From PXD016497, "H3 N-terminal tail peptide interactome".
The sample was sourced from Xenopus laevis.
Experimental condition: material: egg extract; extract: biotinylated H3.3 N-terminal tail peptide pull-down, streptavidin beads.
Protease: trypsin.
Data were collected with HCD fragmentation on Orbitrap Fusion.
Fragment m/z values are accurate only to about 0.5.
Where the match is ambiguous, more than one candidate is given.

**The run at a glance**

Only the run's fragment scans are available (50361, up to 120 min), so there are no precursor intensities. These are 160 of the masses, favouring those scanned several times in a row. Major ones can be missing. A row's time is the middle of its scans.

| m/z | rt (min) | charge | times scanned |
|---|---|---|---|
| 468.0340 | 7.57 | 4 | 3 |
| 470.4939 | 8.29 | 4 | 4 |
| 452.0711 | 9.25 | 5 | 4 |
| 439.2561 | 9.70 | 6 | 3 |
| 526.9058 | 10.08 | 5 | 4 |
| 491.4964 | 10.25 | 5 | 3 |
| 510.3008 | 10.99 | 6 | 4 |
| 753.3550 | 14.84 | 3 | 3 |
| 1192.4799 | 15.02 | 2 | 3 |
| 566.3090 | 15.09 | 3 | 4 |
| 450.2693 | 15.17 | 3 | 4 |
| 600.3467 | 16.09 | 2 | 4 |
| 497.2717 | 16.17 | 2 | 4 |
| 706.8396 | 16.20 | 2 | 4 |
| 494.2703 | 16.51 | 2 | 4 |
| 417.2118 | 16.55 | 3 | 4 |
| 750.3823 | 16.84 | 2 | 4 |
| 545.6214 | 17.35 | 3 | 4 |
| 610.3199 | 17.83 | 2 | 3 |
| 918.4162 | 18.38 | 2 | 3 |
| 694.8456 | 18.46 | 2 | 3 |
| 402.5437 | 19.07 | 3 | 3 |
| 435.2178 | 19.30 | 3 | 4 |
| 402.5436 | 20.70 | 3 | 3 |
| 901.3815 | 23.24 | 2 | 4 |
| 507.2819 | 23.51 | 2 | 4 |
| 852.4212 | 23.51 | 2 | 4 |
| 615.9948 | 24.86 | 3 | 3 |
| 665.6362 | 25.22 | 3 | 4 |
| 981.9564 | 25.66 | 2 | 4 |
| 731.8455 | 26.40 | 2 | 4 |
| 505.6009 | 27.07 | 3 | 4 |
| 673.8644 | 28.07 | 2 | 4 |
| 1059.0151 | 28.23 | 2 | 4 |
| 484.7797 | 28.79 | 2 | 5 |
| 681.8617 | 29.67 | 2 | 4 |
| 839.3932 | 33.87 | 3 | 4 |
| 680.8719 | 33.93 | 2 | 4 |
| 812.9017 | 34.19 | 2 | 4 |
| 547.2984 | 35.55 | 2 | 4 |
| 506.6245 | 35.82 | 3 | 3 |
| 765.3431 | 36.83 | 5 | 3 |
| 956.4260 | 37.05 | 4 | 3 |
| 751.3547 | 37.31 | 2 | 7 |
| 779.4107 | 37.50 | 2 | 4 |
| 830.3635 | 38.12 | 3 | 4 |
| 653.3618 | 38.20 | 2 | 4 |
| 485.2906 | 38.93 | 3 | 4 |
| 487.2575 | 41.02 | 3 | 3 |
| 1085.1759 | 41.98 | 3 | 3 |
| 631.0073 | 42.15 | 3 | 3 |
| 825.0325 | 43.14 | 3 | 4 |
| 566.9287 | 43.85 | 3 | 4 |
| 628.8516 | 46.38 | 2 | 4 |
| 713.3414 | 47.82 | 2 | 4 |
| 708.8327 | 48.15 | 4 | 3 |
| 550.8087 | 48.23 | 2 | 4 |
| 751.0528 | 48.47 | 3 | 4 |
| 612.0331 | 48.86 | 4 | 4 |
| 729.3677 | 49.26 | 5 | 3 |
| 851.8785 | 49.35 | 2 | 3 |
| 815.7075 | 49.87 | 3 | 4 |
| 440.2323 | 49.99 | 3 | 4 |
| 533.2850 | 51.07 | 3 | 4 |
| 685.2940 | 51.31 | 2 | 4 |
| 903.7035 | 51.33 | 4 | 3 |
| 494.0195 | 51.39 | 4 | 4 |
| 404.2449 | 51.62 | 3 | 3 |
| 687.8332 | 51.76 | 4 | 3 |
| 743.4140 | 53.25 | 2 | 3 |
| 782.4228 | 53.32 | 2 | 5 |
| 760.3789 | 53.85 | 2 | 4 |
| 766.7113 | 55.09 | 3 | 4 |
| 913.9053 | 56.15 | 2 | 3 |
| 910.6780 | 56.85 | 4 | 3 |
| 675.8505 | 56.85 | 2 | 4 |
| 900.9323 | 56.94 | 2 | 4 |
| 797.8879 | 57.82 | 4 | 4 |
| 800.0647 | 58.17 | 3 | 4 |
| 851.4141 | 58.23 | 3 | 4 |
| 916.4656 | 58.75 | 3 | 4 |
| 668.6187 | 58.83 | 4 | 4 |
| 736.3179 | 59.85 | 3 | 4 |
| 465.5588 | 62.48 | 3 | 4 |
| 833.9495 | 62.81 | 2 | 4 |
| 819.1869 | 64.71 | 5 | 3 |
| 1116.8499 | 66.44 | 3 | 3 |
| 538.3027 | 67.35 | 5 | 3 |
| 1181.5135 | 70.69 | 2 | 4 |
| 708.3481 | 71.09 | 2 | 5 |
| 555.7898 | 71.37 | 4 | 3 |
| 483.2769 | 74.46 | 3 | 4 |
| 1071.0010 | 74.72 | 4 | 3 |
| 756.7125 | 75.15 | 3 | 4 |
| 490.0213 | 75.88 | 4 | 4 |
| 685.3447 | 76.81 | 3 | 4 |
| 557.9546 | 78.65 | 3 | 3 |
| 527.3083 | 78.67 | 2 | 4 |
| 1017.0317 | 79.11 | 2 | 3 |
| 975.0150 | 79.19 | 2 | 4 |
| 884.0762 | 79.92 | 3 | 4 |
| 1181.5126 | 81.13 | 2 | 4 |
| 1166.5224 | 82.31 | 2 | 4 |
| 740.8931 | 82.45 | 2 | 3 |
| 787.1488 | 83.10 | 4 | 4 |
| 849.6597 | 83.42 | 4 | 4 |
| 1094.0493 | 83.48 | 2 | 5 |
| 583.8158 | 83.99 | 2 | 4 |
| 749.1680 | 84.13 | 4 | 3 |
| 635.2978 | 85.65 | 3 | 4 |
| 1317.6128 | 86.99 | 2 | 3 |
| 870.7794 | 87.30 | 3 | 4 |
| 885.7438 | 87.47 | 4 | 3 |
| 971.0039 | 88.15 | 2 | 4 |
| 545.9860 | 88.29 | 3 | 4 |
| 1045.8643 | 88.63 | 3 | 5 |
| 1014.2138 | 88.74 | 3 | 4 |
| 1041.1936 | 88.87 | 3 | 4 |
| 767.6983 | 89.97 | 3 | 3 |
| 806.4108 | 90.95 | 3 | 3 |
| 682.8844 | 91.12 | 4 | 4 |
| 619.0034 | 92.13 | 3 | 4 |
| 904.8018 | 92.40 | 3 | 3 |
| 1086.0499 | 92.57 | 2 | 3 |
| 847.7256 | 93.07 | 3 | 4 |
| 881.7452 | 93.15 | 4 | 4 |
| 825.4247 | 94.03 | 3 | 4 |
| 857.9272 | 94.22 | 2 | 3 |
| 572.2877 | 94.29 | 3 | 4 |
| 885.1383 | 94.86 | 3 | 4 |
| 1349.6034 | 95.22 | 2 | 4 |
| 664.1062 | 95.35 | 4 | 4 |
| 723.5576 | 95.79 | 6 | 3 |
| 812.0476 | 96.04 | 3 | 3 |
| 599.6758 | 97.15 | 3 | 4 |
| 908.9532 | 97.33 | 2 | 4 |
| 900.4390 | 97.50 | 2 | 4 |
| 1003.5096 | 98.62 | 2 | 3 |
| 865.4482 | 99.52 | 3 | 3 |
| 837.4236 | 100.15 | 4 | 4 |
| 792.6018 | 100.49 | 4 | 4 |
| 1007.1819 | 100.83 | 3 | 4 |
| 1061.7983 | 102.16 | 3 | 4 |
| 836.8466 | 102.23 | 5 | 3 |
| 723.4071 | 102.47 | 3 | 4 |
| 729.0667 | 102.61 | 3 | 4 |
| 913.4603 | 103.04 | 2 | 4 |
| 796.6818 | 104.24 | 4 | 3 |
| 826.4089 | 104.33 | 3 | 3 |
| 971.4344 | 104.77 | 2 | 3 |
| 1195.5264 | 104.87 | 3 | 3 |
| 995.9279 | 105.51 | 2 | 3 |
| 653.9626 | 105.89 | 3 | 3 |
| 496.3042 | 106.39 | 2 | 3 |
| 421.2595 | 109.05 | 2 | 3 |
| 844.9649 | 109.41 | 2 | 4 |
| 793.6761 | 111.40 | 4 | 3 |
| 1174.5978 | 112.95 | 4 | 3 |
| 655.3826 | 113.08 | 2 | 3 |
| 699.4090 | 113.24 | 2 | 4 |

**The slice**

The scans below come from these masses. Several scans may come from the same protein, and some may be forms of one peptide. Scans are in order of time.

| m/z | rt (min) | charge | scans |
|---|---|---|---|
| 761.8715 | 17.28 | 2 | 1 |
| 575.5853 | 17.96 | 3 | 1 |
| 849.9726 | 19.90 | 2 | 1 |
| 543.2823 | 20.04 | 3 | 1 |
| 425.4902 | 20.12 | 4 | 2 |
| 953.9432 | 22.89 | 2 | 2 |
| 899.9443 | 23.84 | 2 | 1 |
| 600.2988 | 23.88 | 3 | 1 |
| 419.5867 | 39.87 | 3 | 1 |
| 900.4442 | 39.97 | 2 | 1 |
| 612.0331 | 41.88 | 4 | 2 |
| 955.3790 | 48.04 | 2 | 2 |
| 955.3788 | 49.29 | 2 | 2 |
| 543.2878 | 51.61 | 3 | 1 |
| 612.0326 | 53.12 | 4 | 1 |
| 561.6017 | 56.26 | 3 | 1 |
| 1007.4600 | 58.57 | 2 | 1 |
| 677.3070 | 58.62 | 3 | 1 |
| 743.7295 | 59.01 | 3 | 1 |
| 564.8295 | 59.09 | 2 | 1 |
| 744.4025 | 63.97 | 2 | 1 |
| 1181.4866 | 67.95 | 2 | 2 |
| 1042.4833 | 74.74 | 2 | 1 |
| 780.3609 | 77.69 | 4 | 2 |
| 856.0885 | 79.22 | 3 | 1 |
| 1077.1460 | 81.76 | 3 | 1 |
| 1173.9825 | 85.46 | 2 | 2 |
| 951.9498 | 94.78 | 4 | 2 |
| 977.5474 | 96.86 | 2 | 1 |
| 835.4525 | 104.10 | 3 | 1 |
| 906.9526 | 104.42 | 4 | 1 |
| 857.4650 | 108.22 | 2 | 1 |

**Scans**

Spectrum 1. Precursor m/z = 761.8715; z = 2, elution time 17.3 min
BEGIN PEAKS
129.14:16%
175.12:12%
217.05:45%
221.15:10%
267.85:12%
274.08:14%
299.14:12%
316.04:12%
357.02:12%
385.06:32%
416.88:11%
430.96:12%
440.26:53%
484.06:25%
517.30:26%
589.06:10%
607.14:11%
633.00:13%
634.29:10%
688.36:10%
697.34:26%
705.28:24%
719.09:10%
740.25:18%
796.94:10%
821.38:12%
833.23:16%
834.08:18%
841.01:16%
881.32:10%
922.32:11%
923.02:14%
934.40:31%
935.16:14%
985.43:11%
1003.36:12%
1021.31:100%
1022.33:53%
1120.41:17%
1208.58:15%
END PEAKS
Proposed sequence: SEVSVSTQSTPASSR
Estimated confidence: secure, 99%
Protein: Spectrin beta chain (sptbn1.L, A0A8J1KM44)
Fragment assignments: {"y(1)": 175.12, "b(2)": 217.05, "b(3)": 316.04, "b(4)-H2O": 385.06, "b(5)-H2O": 484.06, "y(5)": 517.30, "b(6)": 589.06, "y(7)": 705.28, "y(8)": 833.23, "y(9)": 934.40, "y(10)-H2O": 1003.36, "y(10)": 1021.31, "y(10)+i": 1022.33, "y(11)": 1120.41}

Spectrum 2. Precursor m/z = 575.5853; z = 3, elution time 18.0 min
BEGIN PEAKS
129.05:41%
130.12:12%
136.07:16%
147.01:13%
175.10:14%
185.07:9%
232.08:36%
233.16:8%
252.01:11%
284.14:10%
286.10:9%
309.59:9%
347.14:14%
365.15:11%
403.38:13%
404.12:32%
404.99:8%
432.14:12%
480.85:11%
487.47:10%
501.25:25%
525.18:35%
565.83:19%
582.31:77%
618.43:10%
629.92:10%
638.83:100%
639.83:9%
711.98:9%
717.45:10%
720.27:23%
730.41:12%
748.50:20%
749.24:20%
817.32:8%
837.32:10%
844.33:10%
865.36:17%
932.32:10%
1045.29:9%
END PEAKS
Proposed sequence: GGNGYINGMQDDRDGR
Estimated confidence: secure, 99%
Protein: Putative ATP-dependent RNA helicase an3 (an3, P24346)
Fragment assignments: {"imm(Y)": 136.07, "y(1)": 175.10, "y(2)": 232.08, "b(4)": 286.10, "y(5)^2": 309.59, "y(3)": 347.14, "b(5)-NH3": 432.14, "y(12)^3": 480.85, "y(9)^2": 525.18, "y(10)^2": 582.31, "y(5)": 618.43, "y(11)-H2O^2": 629.92, "y(11)^2": 638.83, "y(12)^2": 720.27, "y(13)^2": 749.24, "y(7)-NH3": 844.33}

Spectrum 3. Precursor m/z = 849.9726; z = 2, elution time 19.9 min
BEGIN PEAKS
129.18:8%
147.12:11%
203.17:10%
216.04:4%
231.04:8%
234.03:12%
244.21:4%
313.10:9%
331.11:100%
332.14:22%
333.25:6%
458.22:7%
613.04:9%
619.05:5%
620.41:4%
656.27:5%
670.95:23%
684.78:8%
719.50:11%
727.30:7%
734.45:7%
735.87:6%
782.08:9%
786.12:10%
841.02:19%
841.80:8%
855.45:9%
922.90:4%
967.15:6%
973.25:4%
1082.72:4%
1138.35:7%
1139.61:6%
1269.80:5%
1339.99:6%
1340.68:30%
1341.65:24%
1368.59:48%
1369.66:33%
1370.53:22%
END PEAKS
Proposed sequence: TELNLRKPETSVPSK
Estimated confidence: secure, 99%
Protein: Intracellular hyaluronan-binding protein 4.S (habp4.S, Q6NRY1)
Fragment assignments: {"y(1)-H2O": 129.18, "y(1)": 147.12, "a(2)": 203.17, "y(2)-H2O": 216.04, "b(2)": 231.04, "y(2)": 234.03, "y(3)-H2O": 313.10, "y(3)": 331.11, "b(4)": 458.22, "b(12)^2": 684.78, "b(6)": 727.30, "p-H2O^2": 841.02, "b(7)": 855.45, "b(11)": 1269.80, "a(12)": 1340.68, "b(12)": 1368.59, "b(12)+i": 1369.66}

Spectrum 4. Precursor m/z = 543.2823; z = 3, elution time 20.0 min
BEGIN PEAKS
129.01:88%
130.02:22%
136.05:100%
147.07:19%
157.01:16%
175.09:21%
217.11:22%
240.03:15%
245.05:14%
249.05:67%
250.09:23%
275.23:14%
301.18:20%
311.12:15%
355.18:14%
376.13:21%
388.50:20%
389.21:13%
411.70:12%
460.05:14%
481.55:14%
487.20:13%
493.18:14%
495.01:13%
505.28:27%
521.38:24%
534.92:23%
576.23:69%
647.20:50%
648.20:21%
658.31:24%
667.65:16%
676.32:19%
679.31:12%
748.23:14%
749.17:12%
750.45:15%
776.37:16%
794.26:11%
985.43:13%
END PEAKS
Proposed sequence: YIKPFSGSTAAETQK
Estimated confidence: secure, 99%
Protein: DNA mismatch repair protein (XELAEV_18026119mg, A0A974HIR2)
Fragment assignments: {"y(1)-H2O": 129.01, "imm(Y)": 136.05, "y(1)": 147.07, "a(2)": 249.05, "y(2)": 275.23, "y(3)": 376.13, "y(4)-H2O": 487.20, "y(4)": 505.28, "y(5)": 576.23, "y(6)": 647.20, "y(6)+i": 648.20, "y(13)^2": 676.32, "y(7)": 748.23, "b(7)-NH3": 776.37}

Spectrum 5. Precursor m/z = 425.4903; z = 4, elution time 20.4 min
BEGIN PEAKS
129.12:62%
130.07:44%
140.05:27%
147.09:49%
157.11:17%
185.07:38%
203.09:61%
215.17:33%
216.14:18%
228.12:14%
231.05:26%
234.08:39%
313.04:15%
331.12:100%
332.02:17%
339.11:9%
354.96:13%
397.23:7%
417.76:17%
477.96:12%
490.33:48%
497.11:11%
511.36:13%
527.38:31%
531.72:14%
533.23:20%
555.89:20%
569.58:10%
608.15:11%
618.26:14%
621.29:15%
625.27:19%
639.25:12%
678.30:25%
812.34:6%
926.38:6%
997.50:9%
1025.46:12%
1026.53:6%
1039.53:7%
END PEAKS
Same neutral mass as scan 3, in a different charge state and at about the same time. Recurring here: that scan's b(2), y(1), y(2) and y(3).
Proposed sequence: TELNLRKPETSVPSK
Estimated confidence: secure, 99%
Protein: Intracellular hyaluronan-binding protein 4.S (habp4.S, Q6NRY1)
Fragment assignments: {"y(1)-H2O": 129.12, "y(1)": 147.09, "a(2)": 203.09, "b(2)": 231.05, "y(2)": 234.08, "y(3)-H2O": 313.04, "y(3)": 331.12, "y(9)-H2O^2": 477.96, "y(13)^3": 490.33, "y(14)^3 or b(9)-NH3^2": 533.23, "y(10)-H2O^2": 555.89, "y(6)": 618.26, "y(11)^2": 621.29, "y(12)^2": 678.30}

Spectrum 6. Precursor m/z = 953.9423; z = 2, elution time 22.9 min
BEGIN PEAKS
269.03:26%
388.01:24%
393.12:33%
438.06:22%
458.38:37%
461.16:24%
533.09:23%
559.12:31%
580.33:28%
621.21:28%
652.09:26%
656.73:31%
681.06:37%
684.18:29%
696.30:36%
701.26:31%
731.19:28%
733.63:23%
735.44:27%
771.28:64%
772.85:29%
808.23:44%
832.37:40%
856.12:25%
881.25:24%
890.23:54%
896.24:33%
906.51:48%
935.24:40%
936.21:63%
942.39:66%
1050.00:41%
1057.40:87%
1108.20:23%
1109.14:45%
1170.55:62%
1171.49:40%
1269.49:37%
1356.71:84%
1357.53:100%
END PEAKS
Proposed sequence: GTQTYSVLDGNPSESHSK
Estimated confidence: secure, 99%
Protein: DNA mismatch repair protein (XELAEV_18026119mg, A0A974HIR2)
Fragment assignments: {"b(3)-H2O": 269.03, "b(4)": 388.01, "y(4)": 458.38, "b(5)-H2O": 533.09, "b(6)-NH3": 621.21, "y(7)": 771.28, "b(8)-H2O": 832.37, "b(17)^2": 881.25, "y(9)": 942.39, "y(10)": 1057.40, "y(11)": 1170.55, "y(11)+i": 1171.49, "y(12)": 1269.49, "y(13)": 1356.71}

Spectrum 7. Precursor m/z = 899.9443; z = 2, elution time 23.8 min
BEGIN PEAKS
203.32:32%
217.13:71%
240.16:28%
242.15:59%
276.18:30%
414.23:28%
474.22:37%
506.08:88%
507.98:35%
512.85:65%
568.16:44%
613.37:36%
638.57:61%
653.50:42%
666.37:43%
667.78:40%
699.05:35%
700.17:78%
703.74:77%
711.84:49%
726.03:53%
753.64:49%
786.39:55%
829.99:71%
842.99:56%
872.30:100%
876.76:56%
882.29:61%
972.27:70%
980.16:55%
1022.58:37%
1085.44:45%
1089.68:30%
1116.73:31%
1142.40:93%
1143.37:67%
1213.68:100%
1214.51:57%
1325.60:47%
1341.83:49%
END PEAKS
Proposed sequence: SEIQQAGIETEHTVEK
Estimated confidence: secure, 99%
Protein: Opioid growth factor receptor-like protein 1 (LOC108702031, A0A1L8ET41)
Fragment assignments: {"b(2)": 217.13, "y(2)": 276.18, "b(5)-H2O": 568.16, "y(5)": 613.37, "y(8)": 972.27, "y(9)": 1085.44, "y(10)": 1142.40, "y(10)+i": 1143.37, "y(11)": 1213.68, "y(11)+i": 1214.51, "y(12)": 1341.83}

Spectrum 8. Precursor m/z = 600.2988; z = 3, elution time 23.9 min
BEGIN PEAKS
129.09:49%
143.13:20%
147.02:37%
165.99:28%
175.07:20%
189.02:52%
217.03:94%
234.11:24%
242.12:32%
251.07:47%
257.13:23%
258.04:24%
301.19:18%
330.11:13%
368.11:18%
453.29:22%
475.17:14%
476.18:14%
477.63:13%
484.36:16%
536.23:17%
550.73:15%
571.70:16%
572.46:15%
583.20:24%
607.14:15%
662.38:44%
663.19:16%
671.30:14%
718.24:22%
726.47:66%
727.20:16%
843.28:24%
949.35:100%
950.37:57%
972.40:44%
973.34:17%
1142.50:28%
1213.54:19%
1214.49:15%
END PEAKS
The same neutral mass as scan 7, at another charge and at about the same time. Shared peaks include that scan's b(2), y(8), y(10) and y(11).
Proposed sequence: SEIQQAGIETEHTVEK
Estimated confidence: secure, 99%
Protein: Opioid growth factor receptor-like protein 1 (LOC108702031, A0A1L8ET41)
Fragment assignments: {"y(1)-H2O": 129.09, "y(1)": 147.02, "a(2)": 189.02, "b(2)": 217.03, "y(2)-H2O": 258.04, "b(3)": 330.11, "y(4)": 476.18, "y(8)-H2O^2": 477.63, "y(10)^2": 571.70, "y(11)^2": 607.14, "b(12)^2": 662.38, "y(12)^2": 671.30, "y(13)-H2O^2": 726.47, "y(7)": 843.28, "y(8)": 972.40, "y(8)+i": 973.34, "y(10)": 1142.50, "y(11)": 1213.54, "y(11)+i": 1214.49}

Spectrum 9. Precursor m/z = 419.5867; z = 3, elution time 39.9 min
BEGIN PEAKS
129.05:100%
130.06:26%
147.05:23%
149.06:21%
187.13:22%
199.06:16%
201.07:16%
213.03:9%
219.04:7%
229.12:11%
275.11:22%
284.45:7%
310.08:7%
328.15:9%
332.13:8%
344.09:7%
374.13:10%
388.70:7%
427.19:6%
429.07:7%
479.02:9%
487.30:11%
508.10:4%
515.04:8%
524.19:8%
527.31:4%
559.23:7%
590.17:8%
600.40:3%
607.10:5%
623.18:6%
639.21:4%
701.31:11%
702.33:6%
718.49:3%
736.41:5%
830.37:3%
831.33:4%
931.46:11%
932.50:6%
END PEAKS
Proposed sequence: IDPTETILVKK
Estimated confidence: secure, 99%
Protein: SUMO-activating enzyme subunit 1 (sae1, Q8JGT5)
Fragment assignments: {"y(1)-H2O": 129.05, "y(1)": 147.05, "a(2) or y(5)^3": 201.07, "b(2)": 229.12, "y(2)": 275.11, "y(3)": 374.13, "b(4)": 427.19, "y(4)": 487.30, "y(9)^2": 515.04, "y(5)": 600.40, "b(6)-H2O": 639.21, "y(6)": 701.31, "y(6)+i": 702.33, "y(7)": 830.37, "y(8)": 931.46, "y(8)+i": 932.50}

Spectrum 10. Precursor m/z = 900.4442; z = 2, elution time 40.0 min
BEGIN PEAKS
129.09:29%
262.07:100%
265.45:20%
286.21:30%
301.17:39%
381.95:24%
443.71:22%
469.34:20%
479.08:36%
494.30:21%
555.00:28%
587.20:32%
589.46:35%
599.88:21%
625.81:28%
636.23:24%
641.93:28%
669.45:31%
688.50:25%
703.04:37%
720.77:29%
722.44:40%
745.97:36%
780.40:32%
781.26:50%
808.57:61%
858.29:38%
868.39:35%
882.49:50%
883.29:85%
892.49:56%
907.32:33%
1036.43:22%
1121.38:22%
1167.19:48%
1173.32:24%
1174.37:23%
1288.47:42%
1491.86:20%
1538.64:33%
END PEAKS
Proposed sequence: ALTLLDHEQVSSEDSR
Estimated confidence: probable, 90%
Protein: SUMO-activating enzyme subunit 1 (sae1, Q8JGT5)
Fragment assignments: {"y(2)": 262.07, "b(3)": 286.21, "b(5)-H2O": 494.30, "y(10)^2": 587.20, "y(11)-H2O^2 or y(11)-NH3^2": 636.23, "y(14)^2": 808.57, "y(8)": 907.32, "y(9)": 1036.43, "y(10)": 1173.32, "y(10)+i": 1174.37, "y(11)": 1288.47, "b(14)": 1538.64}

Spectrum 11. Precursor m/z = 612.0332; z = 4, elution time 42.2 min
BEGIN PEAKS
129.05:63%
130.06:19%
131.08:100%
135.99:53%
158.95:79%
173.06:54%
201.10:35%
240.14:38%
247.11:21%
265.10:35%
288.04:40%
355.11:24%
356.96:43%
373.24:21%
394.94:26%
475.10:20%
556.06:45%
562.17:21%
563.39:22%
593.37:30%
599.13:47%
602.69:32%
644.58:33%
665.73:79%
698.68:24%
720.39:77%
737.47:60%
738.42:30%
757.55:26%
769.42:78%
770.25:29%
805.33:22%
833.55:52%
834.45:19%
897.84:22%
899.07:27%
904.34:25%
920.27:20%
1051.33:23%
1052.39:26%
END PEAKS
Proposed sequence: SAEYSIEKPM(ox)EIMDQDKQMR
Estimated confidence: favoured, 70%
Not ruled out: SAEYSIEKPMEIM(ox)DQDKQMR - outside chance, 30%
Protein: Intracellular hyaluronan-binding protein 4.S (habp4.S, Q6NRY1)
Fragment assignments for the first candidate: {"a(2)": 131.08, "imm(Y)": 135.99, "b(2)": 158.95, "b(3)": 288.04, "y(13)^3": 556.06, "y(4)": 562.17, "y(14)^3": 599.13, "y(16)^3": 665.73, "y(12)^2": 769.42, "y(6)": 805.33, "y(13)^2": 833.55, "y(14)^2": 897.84, "y(7)": 920.27, "y(8)": 1051.33}

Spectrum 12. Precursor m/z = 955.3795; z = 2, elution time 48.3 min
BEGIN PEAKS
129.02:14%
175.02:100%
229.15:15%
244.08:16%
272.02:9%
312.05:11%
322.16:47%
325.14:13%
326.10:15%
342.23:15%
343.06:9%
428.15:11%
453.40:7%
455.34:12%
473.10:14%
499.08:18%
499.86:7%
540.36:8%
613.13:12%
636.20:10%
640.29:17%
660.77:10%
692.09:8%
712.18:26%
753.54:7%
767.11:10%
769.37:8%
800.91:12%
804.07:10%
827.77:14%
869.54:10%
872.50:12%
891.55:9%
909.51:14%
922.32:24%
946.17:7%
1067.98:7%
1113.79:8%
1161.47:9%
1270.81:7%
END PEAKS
Proposed sequence: NNISENEEESQYC(triox)FR
Estimated confidence: probable, 90%
Protein: Intracellular hyaluronan-binding protein 4.S (habp4.S, Q6NRY1)
Fragment assignments: {"y(1)": 175.02, "b(2)": 229.15, "y(2)": 322.16, "b(3)-NH3": 325.14, "b(3)": 342.23, "y(3)": 473.10, "b(5)-H2O": 540.36, "y(4)": 636.20, "p-H2O^2": 946.17}

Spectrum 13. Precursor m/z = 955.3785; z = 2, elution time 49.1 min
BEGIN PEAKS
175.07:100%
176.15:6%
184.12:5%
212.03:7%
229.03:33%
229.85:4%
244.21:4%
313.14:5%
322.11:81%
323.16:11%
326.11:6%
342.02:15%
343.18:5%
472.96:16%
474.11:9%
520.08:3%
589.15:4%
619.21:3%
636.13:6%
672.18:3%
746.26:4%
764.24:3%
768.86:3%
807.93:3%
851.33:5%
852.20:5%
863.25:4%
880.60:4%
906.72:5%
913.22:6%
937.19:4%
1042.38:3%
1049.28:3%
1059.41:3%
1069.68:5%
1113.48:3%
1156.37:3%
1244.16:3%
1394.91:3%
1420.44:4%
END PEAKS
Same precursor as scan 12. Shared peaks include scan 12's b(2), b(3), y(1), y(2), y(3) and y(4).
Proposed sequence: NNISENEEESQYC(triox)FR
Estimated confidence: probable, 85%
Protein: Intracellular hyaluronan-binding protein 4.S (habp4.S, Q6NRY1)
Fragment assignments: {"y(1)": 175.07, "b(2)-NH3": 212.03, "b(2)": 229.03, "y(2)": 322.11, "b(3)": 342.02, "y(3)": 472.96, "y(4)-NH3": 619.21, "y(4)": 636.13, "b(6)": 672.18, "y(5)-H2O": 746.26, "y(5)": 764.24, "y(6)": 851.33, "b(8)-NH3": 913.22, "b(9)-NH3": 1042.38, "b(9)": 1059.41, "b(12)-NH3": 1420.44}

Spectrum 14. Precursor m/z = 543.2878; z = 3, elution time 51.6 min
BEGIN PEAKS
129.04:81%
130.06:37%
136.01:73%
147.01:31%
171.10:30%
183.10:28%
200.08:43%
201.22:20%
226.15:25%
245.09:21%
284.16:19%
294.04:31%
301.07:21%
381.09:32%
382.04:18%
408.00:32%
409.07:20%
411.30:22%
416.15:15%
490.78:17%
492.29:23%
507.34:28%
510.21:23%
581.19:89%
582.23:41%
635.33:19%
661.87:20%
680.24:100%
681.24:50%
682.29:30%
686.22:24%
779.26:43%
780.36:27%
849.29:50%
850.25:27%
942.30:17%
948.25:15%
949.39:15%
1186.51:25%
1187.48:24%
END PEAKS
Proposed sequence: AQNKPFYVVAESFK
Estimated confidence: secure, 99%
Protein: Translation initiation factor eIF2B subunit alpha (eif2b1.L, Q6NUG3)
Fragment assignments: {"y(1)-H2O": 129.04, "imm(Y)": 136.01, "y(1)": 147.01, "b(2)": 200.08, "y(2)": 294.04, "y(3)": 381.09, "b(7)-H2O^2": 416.15, "y(4)": 510.21, "y(5)": 581.19, "y(5)+i": 582.23, "y(6)": 680.24, "y(6)+i": 681.24, "b(6)": 686.22, "y(7) or y(13)^2": 779.26, "b(7)": 849.29, "b(7)+i": 850.25, "y(8)": 942.30, "b(8)": 948.25, "y(10)": 1186.51}

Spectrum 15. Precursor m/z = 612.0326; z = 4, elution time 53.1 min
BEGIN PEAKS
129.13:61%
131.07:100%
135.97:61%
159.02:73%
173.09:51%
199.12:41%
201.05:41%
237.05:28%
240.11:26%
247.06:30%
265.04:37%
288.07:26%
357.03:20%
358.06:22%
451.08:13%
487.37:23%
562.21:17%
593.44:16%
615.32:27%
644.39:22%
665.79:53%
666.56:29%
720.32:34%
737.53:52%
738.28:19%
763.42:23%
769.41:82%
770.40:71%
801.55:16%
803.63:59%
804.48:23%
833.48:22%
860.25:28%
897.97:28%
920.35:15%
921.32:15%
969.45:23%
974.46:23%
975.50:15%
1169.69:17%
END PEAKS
Proposed sequence: SAEYSIEKPMEIM(ox)DQDKQMR
Estimated confidence: favoured, 65%
Not ruled out: SAEYSIEKPM(ox)EIMDQDKQMR - outside chance, 20%
Protein: Intracellular hyaluronan-binding protein 4.S (habp4.S, Q6NRY1)
Fragment assignments for the first candidate: {"a(2)": 131.07, "imm(Y)": 135.97, "b(2)": 159.02, "b(3)": 288.07, "b(4)": 451.08, "y(4)": 562.21, "y(16)^3": 665.79, "y(17)^3": 720.32, "b(13)^2": 763.42, "y(12)^2": 769.41, "y(13)^2": 833.48, "y(14)^2": 897.97, "y(7)": 920.35}

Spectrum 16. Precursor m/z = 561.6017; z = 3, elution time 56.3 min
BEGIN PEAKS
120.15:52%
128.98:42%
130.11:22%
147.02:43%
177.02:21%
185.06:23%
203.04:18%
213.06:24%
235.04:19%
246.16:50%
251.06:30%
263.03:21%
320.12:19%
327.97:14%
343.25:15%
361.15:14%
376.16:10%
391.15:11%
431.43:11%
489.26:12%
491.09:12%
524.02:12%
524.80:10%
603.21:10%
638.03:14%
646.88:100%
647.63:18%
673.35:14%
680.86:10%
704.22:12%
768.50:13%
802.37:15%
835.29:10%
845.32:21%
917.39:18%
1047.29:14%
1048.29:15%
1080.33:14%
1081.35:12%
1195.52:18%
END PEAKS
Proposed sequence: AGFDPDYDEALKDVK
Estimated confidence: secure, 99%
Protein: DNA mismatch repair protein (XELAEV_18026119mg, A0A974HIR2)
Fragment assignments: {"imm(F)": 120.15, "b(2)": 128.98, "y(1)": 147.02, "y(2)": 246.16, "y(3)": 361.15, "b(4)": 391.15, "y(4)": 489.26, "b(6)": 603.21, "y(11)^2": 646.88, "y(6)": 673.35, "y(12)^2": 704.22, "y(7)": 802.37, "y(8)": 917.39, "y(10)": 1195.52}

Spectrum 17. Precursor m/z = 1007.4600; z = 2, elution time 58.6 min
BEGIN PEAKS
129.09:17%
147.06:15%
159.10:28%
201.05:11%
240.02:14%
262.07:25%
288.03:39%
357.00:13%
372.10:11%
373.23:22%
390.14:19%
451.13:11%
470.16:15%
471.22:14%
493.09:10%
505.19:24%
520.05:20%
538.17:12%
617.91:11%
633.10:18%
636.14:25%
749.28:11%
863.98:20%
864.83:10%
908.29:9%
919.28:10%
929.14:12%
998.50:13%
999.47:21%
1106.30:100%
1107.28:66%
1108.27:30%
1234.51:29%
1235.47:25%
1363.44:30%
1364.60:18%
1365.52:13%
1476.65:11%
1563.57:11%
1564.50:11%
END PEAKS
Proposed sequence: SAEYSIEKPMEIMDQDK
Estimated confidence: secure, 99%
Protein: Intracellular hyaluronan-binding protein 4.S (habp4.S, Q6NRY1)
Fragment assignments: {"y(1)-H2O": 129.09, "y(1)": 147.06, "b(2)": 159.10, "y(2)": 262.07, "b(3)": 288.03, "y(3)-H2O": 372.10, "y(3)": 390.14, "b(4)": 451.13, "y(4)": 505.19, "b(5)-H2O": 520.05, "b(5)": 538.17, "y(10)^2": 617.91, "b(6)-H2O or b(11)^2": 633.10, "y(5)": 636.14, "y(6)": 749.28, "y(14)^2": 863.98, "b(8)": 908.29, "p-H2O^2": 998.50, "y(9)": 1106.30, "y(9)+i": 1107.28, "y(10)": 1234.51, "y(10)+i": 1235.47, "y(11)": 1363.44, "y(11)+i": 1364.60, "y(12)": 1476.65, "y(13)": 1563.57, "y(13)+i": 1564.50}

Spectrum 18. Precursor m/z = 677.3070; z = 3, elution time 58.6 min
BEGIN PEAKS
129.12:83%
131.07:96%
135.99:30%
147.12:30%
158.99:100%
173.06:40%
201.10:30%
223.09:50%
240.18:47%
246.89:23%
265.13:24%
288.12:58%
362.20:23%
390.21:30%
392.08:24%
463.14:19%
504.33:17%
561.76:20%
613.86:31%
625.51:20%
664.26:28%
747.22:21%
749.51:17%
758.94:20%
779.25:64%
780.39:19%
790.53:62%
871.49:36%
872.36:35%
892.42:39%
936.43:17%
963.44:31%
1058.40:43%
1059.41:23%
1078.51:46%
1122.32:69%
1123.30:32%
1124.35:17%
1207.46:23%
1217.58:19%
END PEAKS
Compared with scan 17, the neutral mass is about 15.99 Da heavier. The peaks in common include scan 17's b(2), b(3), y(1), y(3) and y(6).
Proposed sequence: SAEYSIEKPM(ox)EIMDQDK
Estimated confidence: favoured, 75%
Not ruled out: SAEYSIEKPMEIM(ox)DQDK - outside chance, 25%
Protein: Intracellular hyaluronan-binding protein 4.S (habp4.S, Q6NRY1)
Fragment assignments for the first candidate: {"y(1)-H2O": 129.12, "a(2)": 131.07, "imm(Y)": 135.99, "y(1)": 147.12, "b(2)": 158.99, "b(3)": 288.12, "y(3)": 390.21, "y(8)-H2O^2": 504.33, "y(9)^2": 561.76, "y(12)^2": 747.22, "y(6)": 749.51, "y(13)^2": 790.53, "y(15)^2": 936.43}

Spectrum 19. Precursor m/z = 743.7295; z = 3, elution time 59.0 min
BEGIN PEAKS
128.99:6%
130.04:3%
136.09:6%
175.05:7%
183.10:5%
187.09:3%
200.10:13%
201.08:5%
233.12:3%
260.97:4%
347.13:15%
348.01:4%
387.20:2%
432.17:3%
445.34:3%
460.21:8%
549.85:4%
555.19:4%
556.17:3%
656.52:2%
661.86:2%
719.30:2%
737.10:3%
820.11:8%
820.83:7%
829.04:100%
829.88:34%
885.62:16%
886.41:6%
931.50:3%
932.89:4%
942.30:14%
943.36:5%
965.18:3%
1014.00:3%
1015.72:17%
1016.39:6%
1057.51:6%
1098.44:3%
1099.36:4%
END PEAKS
Proposed sequence: AQFLIPSGSLGQNRAEASLNR
Estimated confidence: probable, 90%
Protein: SUMO-activating enzyme subunit 1 (sae1, Q8JGT5)
Fragment assignments: {"y(1)": 175.05, "b(2)-NH3": 183.10, "b(2)": 200.10, "b(3)": 347.13, "b(4)": 460.21, "b(5)-H2O": 555.19, "y(14)^2": 737.10, "y(16)^2": 829.04, "y(17)^2": 885.62, "y(18)^2": 942.30, "y(19)^2": 1015.72}

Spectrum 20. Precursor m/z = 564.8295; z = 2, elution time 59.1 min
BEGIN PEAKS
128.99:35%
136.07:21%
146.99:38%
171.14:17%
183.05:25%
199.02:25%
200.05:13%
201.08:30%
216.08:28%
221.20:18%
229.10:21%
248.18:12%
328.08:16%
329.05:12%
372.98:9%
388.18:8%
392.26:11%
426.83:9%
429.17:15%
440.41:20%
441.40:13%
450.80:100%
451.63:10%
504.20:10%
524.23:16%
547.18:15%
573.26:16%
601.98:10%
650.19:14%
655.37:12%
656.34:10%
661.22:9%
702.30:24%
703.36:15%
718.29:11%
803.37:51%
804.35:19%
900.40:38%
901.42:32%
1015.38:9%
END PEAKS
Against scan 9, this peptide measures about 128.09 Da lighter. The peaks in common include scan 9's b(2) and y(1). Moved by the same mass, divided by the ion's charge: that scan's y(6) to 573.26 (y(5) here), y(7) to 702.30 (y(6) here), y(8) to 803.37 (y(7) here), y(9)^2 to 450.80 (y(8)^2 here).
Proposed sequence: IDPTETILVK
Estimated confidence: secure, 99%
Protein: SUMO-activating enzyme subunit 1 (sae1, Q8JGT5)
Fragment assignments: {"y(1)-H2O": 128.99, "y(1)": 146.99, "a(2)": 201.08, "b(2)": 229.10, "y(8)^2": 450.80, "y(5)": 573.26, "y(6)": 702.30, "y(7)": 803.37, "y(7)+i": 804.35, "y(8)": 900.40, "y(9)": 1015.38}

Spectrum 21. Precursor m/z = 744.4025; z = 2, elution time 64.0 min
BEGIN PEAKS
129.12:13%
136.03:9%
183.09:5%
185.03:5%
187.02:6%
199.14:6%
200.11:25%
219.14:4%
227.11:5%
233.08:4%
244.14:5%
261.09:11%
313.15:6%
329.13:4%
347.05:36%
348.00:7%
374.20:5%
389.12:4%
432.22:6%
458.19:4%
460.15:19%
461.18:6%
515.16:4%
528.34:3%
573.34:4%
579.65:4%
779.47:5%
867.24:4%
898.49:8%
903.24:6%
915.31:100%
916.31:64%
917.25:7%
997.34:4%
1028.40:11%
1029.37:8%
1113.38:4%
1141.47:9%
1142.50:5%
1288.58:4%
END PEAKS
Relative to scan 19, this peptide measures about 741.38 Da lighter. The peaks in common include scan 19's b(2), b(3) and b(4). Shifted by that mass, divided by the ion's charge: scan 19's y(16)^2 to 458.19 (y(9)^2 here).
Proposed sequence: AQFLIPSGSLGQNR
Estimated confidence: probable, 90%
Protein: SUMO-activating enzyme subunit 1 (sae1, Q8JGT5)
Fragment assignments: {"b(2)-NH3": 183.09, "b(2)": 200.11, "b(3)-H2O": 329.13, "b(3)": 347.05, "a(4)": 432.22, "y(9)^2": 458.19, "b(4)": 460.15, "b(4)+i": 461.18, "b(5)": 573.34, "y(9)": 915.31, "y(9)+i": 916.31, "b(10)-NH3": 997.34, "y(10)": 1028.40, "y(10)+i": 1029.37, "y(11)": 1141.47, "y(11)+i": 1142.50, "y(12)": 1288.58}

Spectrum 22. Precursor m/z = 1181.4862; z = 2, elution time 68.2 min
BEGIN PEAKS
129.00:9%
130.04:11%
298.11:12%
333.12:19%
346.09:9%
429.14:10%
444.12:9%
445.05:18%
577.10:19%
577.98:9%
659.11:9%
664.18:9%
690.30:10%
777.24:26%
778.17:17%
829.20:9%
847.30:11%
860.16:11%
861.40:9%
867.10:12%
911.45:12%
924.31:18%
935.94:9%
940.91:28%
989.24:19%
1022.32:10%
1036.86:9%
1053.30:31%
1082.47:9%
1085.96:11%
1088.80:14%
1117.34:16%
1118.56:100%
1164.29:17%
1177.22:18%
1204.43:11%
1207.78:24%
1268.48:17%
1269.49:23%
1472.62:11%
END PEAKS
Proposed sequence: VSEETNDDGFSQEM(ox)SLDEWK
Estimated confidence: secure, 99%
Protein: Intracellular hyaluronan-binding protein 4.S (habp4.S, Q6NRY1)
Fragment assignments: {"y(1)-H2O": 129.00, "y(1)-NH3": 130.04, "b(3)-H2O": 298.11, "y(2)": 333.12, "y(3)-H2O": 444.12, "b(4)": 445.05, "y(4)": 577.10, "y(4)+i": 577.98, "y(5)": 690.30, "y(6)": 777.24, "y(7)": 924.31, "y(8)": 1053.30, "y(18)^2": 1088.80, "b(11)-NH3": 1164.29, "y(10)": 1268.48, "y(12)": 1472.62}

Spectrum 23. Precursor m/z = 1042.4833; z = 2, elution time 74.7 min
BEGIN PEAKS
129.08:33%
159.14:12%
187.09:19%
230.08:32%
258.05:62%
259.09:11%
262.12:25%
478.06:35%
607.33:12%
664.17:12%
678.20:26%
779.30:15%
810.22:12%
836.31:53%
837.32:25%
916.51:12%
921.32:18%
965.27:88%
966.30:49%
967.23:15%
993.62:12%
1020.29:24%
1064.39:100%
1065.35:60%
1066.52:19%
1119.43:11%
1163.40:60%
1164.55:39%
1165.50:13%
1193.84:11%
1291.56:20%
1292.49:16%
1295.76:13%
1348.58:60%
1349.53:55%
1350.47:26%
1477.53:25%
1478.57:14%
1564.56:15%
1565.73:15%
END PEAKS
Proposed sequence: AWFDSEGQVVEGTSISESR
Estimated confidence: secure, 99%
Protein: Replication protein A 70 kDa DNA-binding subunit (rpa1, Q01588)
Fragment assignments: {"imm(W)": 159.14, "a(2)": 230.08, "b(2)": 258.05, "y(2)": 262.12, "y(4)": 478.06, "y(6)": 678.20, "y(7)": 779.30, "y(8)": 836.31, "y(8)+i": 837.32, "b(8)": 921.32, "y(9)": 965.27, "y(9)+i": 966.30, "b(9)": 1020.29, "y(10)": 1064.39, "y(10)+i": 1065.35, "b(10)": 1119.43, "y(11)": 1163.40, "y(11)+i": 1164.55, "y(12)": 1291.56, "y(12)+i": 1292.49, "y(13)": 1348.58, "y(13)+i": 1349.53, "y(14)": 1477.53, "y(14)+i": 1478.57, "y(15)": 1564.56, "y(15)+i": 1565.73}

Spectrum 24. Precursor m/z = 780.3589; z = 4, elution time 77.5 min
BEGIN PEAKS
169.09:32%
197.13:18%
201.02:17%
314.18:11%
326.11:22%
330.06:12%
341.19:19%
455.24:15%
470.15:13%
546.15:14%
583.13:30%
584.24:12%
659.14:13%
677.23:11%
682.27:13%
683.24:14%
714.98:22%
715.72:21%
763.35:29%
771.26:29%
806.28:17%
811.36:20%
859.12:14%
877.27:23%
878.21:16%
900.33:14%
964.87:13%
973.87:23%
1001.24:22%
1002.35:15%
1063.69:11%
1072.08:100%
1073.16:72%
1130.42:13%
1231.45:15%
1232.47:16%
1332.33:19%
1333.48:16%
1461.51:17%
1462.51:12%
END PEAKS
Proposed sequence: EAFSEIEAVPVEEQVETTETEATEEHGK
Estimated confidence: secure, 99%
Protein: Intracellular hyaluronan-binding protein 4.S (habp4.S, Q6NRY1)
Fragment assignments: {"b(2)": 201.02, "b(3)-H2O": 330.06, "y(3)": 341.19, "y(4)": 470.15, "b(5)-H2O": 546.15, "b(6)-H2O": 659.14, "b(6)": 677.23, "y(6)-NH3": 683.24, "y(19)^3": 714.98, "b(13)^2": 715.72, "y(7)": 771.26, "b(7)": 806.28, "b(8)": 877.27, "b(8)+i": 878.21, "y(8)": 900.33, "y(17)-H2O^2": 964.87, "y(17)^2": 973.87, "y(9)": 1001.24, "y(9)+i": 1002.35, "y(19)^2": 1072.08, "y(10)": 1130.42, "y(11)": 1231.45, "y(13)": 1461.51, "y(13)+i": 1462.51}

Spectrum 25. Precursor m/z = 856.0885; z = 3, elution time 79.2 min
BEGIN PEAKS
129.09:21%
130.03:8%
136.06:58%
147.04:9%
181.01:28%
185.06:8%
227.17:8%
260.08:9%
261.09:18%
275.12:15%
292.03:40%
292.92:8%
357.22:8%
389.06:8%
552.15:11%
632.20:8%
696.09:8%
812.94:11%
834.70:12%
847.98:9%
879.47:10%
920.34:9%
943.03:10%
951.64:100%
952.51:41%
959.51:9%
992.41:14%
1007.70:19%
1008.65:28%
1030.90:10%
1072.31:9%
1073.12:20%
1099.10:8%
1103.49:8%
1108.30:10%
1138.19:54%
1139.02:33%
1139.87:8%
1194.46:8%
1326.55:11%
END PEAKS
Proposed sequence: YQMEIPENIADRNLPEEYTLK
Estimated confidence: secure, 99%
Protein: DNA mismatch repair protein (XELAEV_18026119mg, A0A974HIR2)
Fragment assignments: {"y(1)-H2O": 129.09, "imm(Y)": 136.06, "y(1)": 147.04, "y(3)^2": 181.01, "y(2)": 260.08, "b(2)": 292.03, "b(4)": 552.15, "y(10)^2": 632.20, "y(7)": 879.47, "y(16)^2": 951.64, "y(8)": 992.41, "y(18)^2": 1072.31, "b(18)^2": 1103.49, "y(19)^2": 1138.19}

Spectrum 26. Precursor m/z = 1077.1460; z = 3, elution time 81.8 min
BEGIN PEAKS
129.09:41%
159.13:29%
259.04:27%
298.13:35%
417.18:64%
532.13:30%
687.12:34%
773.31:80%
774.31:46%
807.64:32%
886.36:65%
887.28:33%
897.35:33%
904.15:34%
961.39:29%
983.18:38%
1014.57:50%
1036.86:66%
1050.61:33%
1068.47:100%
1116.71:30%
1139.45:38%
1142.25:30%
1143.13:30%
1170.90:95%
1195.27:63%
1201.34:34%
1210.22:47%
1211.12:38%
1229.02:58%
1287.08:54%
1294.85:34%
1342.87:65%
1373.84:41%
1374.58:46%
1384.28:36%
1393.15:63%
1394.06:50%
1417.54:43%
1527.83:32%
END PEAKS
Proposed sequence: VSEETNDDGFSQEM(ox)SLDEWKLLQDQNR
Estimated confidence: probable, 90%
Protein: Intracellular hyaluronan-binding protein 4.S (habp4.S, Q6NRY1)
Fragment assignments: {"imm(W)": 159.13, "b(3)-H2O": 298.13, "y(3)": 417.18, "y(4)": 532.13, "y(6)": 773.31, "y(6)+i": 774.31, "y(7)": 886.36, "y(7)+i": 887.28, "y(15)^2": 961.39, "y(8)": 1014.57, "y(17)^2": 1068.47, "y(18)^2": 1142.25, "y(19)^2": 1170.90, "b(21)^2": 1229.02, "y(22)^2": 1342.87, "y(23)^2": 1393.15}

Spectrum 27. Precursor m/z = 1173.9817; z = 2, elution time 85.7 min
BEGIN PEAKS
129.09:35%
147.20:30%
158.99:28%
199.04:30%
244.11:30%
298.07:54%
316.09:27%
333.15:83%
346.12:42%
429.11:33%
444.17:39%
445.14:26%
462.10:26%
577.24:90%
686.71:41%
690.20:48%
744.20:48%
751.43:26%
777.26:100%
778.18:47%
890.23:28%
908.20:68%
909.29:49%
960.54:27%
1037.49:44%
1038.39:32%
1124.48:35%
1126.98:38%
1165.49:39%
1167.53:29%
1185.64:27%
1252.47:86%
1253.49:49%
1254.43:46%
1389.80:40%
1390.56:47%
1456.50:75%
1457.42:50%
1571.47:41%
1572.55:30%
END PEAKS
Proposed sequence: VSEETNDDGFSQ(deam)EMSLDEWK
Estimated confidence: uncertain, 50%
Not ruled out: VSEETN(deam)DDGFSQEMSLDEWK - outside chance, 35%
Protein: Intracellular hyaluronan-binding protein 4.S (habp4.S, Q6NRY1), if the peptide is right
Fragment assignments for the first candidate: {"y(1)-H2O": 129.09, "y(1)": 147.20, "b(3)-H2O": 298.07, "b(3)": 316.09, "y(2)": 333.15, "y(3)": 462.10, "y(4)": 577.24, "y(5)": 690.20, "y(6)": 777.26, "y(6)+i": 778.18, "b(8)": 890.23, "y(7)": 908.20, "y(7)+i": 909.29, "y(8)": 1037.49, "y(8)+i": 1038.39, "y(19)^2": 1124.48, "y(10)": 1253.49, "y(10)+i": 1254.43}

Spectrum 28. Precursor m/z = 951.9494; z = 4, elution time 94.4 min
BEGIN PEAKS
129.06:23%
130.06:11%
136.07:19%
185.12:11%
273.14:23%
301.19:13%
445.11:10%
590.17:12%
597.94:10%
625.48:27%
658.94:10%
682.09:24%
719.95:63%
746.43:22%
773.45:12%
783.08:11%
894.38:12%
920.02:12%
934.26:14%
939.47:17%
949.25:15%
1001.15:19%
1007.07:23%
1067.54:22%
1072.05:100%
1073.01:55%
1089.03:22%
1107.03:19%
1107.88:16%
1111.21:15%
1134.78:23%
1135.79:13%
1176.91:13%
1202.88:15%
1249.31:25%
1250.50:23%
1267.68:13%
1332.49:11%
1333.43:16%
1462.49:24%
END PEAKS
Proposed sequence: NWGSIKEAFSEIEAVPVEEQVETTETEATEEHGK via the M+1 peak
Estimated confidence: uncertain, 60%
Protein: Intracellular hyaluronan-binding protein 4.S (habp4.S, Q6NRY1), if the peptide is right
Fragment assignments: {"y(1)-H2O": 129.06, "a(2)": 273.14, "b(2)": 301.19, "b(4)": 445.11, "b(11)^2": 625.48, "b(12)^2": 682.09, "b(13)^2": 746.43, "y(19)^2": 1072.05, "y(12)": 1332.49}

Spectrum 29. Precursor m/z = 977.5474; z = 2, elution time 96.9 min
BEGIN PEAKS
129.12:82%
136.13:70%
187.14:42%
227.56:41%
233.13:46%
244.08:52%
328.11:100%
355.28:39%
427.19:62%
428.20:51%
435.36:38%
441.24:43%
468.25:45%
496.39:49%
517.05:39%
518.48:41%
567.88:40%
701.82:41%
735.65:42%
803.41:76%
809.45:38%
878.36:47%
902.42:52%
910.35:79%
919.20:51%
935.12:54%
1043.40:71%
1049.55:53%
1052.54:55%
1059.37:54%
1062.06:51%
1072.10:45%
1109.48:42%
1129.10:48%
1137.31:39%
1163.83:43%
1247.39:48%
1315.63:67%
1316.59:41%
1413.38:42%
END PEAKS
Proposed sequence: VDLVIVGAEGVVESGGVINK
Estimated confidence: probable, 90%
Protein: Translation initiation factor eIF2B subunit alpha (eif2b1.L, Q6NUG3)
Fragment assignments: {"y(1)-H2O": 129.12, "a(2)": 187.14, "b(3)": 328.11, "b(4)": 427.19, "y(8)": 803.41, "b(9)-H2O": 878.36, "y(9)": 902.42, "b(11)": 1052.54, "y(14)": 1315.63, "y(14)+i": 1316.59}

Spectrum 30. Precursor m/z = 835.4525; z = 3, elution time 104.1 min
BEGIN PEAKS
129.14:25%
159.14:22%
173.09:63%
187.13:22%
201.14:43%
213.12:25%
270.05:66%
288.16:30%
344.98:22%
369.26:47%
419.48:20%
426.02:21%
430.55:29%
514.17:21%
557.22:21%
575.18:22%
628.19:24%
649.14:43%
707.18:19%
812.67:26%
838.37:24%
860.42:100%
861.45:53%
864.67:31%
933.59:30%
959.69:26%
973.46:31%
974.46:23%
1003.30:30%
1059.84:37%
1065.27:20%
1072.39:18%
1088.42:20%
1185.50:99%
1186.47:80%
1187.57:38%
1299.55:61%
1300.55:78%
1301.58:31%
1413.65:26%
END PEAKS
Proposed sequence: SLSVLSSSTVMINPDIPEAFKLR
Estimated confidence: secure, 98%
Protein: Replication protein A 70 kDa DNA-binding subunit (rpa1, Q01588)
Fragment assignments: {"a(2)": 173.09, "b(2)": 201.14, "y(2)-H2O or b(3)-H2O": 270.05, "y(2) or b(3)": 288.16, "y(7)^2": 430.55, "y(12)^2": 707.18, "y(7)": 860.42, "y(7)+i": 861.45, "y(17)^2": 959.69, "y(8)": 973.46, "y(8)+i": 974.46, "y(18)^2": 1003.30, "y(19)^2": 1059.84, "y(9)": 1088.42, "y(10)": 1185.50, "y(10)+i": 1186.47, "y(11)": 1299.55}

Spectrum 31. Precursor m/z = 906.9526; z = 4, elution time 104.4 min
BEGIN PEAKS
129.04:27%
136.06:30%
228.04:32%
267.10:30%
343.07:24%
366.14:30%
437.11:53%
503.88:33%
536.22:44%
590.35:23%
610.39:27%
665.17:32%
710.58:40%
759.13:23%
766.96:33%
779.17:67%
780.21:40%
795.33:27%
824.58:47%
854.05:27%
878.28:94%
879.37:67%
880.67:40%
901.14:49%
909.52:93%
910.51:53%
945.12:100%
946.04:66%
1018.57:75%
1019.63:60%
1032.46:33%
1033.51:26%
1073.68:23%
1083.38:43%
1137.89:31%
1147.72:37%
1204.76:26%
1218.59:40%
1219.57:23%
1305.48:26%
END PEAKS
Proposed sequence: (ac)-SHVAVENVLNLDQQFAGLDLNSADAESGVAGTKGR
Estimated confidence: secure, 99%
Protein: Putative ATP-dependent RNA helicase an3 (an3, P24346)
Fragment assignments: {"b(2)": 267.10, "y(3)-NH3": 343.07, "b(3)": 366.14, "b(4)": 437.11, "b(5)": 536.22, "b(6)": 665.17, "y(23)-NH3^3 or y(23)-H2O^3": 759.13, "y(16)^2": 766.96, "b(7)": 779.17, "b(7)+i": 780.21, "b(14)^2": 795.33, "y(17)^2": 824.58, "b(8)": 878.28, "b(8)+i": 879.37, "y(18)^2": 880.67, "y(19)^2": 909.52, "y(20)^2": 945.12, "y(21)^2": 1018.57, "y(11)": 1032.46, "y(11)+i": 1033.51, "y(22)-H2O^2": 1073.68, "y(12)": 1147.72, "y(13) or b(11)": 1218.59, "y(14)": 1305.48}

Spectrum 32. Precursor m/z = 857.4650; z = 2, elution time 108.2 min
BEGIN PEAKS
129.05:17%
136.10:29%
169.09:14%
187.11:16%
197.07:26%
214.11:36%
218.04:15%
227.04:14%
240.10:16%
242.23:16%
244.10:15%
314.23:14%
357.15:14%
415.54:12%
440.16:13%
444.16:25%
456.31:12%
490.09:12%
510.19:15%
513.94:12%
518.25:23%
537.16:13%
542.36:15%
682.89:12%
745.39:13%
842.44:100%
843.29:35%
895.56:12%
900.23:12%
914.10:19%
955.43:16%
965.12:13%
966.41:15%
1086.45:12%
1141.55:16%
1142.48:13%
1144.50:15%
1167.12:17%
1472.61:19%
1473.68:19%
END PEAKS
Proposed sequence: QLPSFWIPSLTPEAK
Estimated confidence: secure, 98%
Protein: Nitric oxide synthase-interacting protein (nosip, Q6NUH3)
Fragment assignments: {"y(1)-H2O": 129.05, "a(2)": 214.11, "y(2)": 218.04, "b(2)": 242.23, "y(4)": 444.16, "y(7)": 745.39, "y(8)": 842.44, "y(8)+i": 843.29, "y(9)": 955.43, "y(10)": 1141.55, "y(10)+i": 1142.48, "y(13)": 1472.61, "y(13)+i": 1473.68}

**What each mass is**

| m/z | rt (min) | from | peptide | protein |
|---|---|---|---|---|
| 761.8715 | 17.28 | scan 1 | SEVSVSTQSTPASSR | sptbn1.L |
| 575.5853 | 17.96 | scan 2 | GGNGYINGMQDDRDGR | an3 |
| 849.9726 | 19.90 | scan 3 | TELNLRKPETSVPSK | habp4.S |
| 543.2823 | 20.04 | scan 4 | YIKPFSGSTAAETQK | DNA mismatch repair protein (A0A974HIR2) |
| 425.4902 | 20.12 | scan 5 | TELNLRKPETSVPSK | habp4.S |
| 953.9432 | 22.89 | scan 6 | GTQTYSVLDGNPSESHSK | DNA mismatch repair protein (A0A974HIR2) |
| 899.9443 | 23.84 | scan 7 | SEIQQAGIETEHTVEK | Opioid growth factor receptor-like protein 1 (A0A1L8ET41) |
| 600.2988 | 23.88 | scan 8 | SEIQQAGIETEHTVEK | Opioid growth factor receptor-like protein 1 (A0A1L8ET41) |
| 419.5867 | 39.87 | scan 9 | IDPTETILVKK | sae1 |
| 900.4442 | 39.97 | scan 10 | ALTLLDHEQVSSEDSR | sae1 |
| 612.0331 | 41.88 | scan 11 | SAEYSIEKPM(ox)EIMDQDKQMR (site uncertain) | habp4.S |
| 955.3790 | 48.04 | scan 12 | NNISENEEESQYC(triox)FR | habp4.S |
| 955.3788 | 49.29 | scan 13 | NNISENEEESQYC(triox)FR | habp4.S |
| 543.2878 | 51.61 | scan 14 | AQNKPFYVVAESFK | eif2b1.L |
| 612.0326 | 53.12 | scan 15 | SAEYSIEKPMEIM(ox)DQDKQMR (site uncertain) | habp4.S |
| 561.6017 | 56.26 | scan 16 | AGFDPDYDEALKDVK | DNA mismatch repair protein (A0A974HIR2) |
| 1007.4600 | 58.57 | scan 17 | SAEYSIEKPMEIMDQDK | habp4.S |
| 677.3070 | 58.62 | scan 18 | SAEYSIEKPM(ox)EIMDQDK (site uncertain) | habp4.S |
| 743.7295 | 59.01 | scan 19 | AQFLIPSGSLGQNRAEASLNR | sae1 |
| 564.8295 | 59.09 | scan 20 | IDPTETILVK | sae1 |
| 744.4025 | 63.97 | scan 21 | AQFLIPSGSLGQNR | sae1 |
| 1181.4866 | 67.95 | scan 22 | VSEETNDDGFSQEM(ox)SLDEWK | habp4.S |
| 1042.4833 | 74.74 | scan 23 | AWFDSEGQVVEGTSISESR | rpa1 |
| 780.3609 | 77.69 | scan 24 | EAFSEIEAVPVEEQVETTETEATEEHGK | habp4.S |
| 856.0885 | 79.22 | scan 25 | YQMEIPENIADRNLPEEYTLK | DNA mismatch repair protein (A0A974HIR2) |
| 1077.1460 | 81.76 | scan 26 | VSEETNDDGFSQEM(ox)SLDEWKLLQDQNR | habp4.S |
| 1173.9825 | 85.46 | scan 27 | VSEETNDDGFSQ(deam)EMSLDEWK (only a guess) | habp4.S, if the peptide is right |
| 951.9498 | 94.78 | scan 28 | NWGSIKEAFSEIEAVPVEEQVETTETEATEEHGK via the M+1 peak (uncertain) | habp4.S, if the peptide is right |
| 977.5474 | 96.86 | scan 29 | VDLVIVGAEGVVESGGVINK | eif2b1.L |
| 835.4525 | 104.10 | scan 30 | SLSVLSSSTVMINPDIPEAFKLR | rpa1 |
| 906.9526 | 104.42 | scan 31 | (ac)-SHVAVENVLNLDQQFAGLDLNSADAESGVAGTKGR | an3 |
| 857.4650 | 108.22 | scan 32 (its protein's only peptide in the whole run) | QLPSFWIPSLTPEAK | nosip (rests on one peptide) |

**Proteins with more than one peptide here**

- Scans 2 and 31: 2 peptides of Putative ATP-dependent RNA helicase an3 (an3, P24346). These scans cover residues 2-36 and 59-74 of its 697 residues.
- Scans 3, 5, 11, 12, 13, 15, 17, 18, 22, 24 and 26: 7 peptides of Intracellular hyaluronan-binding protein 4.S (habp4.S, Q6NRY1). These scans cover residues 140-159, 220-274, 277-291 and 302-316 of its 379 residues. Scans 27 and 28 may belong here too.
- Scans 4, 6, 16 and 25: 4 peptides of DNA mismatch repair protein (XELAEV_18026119mg, A0A974HIR2). These scans cover residues 136-150, 499-516, 911-925 and 957-977 of its 1340 residues.
- Scans 9, 10, 19, 20 and 21: 5 peptides of SUMO-activating enzyme subunit 1 (sae1, Q8JGT5). These scans cover residues 60-96 and 197-207 of its 344 residues.
- Scans 14 and 29: 2 peptides of Translation initiation factor eIF2B subunit alpha (eif2b1.L, Q6NUG3). These scans cover residues 190-209 and 221-234 of its 302 residues.
- Scans 23 and 30: 2 peptides of Replication protein A 70 kDa DNA-binding subunit (rpa1, Q01588). These scans cover residues 381-422 of its 609 residues.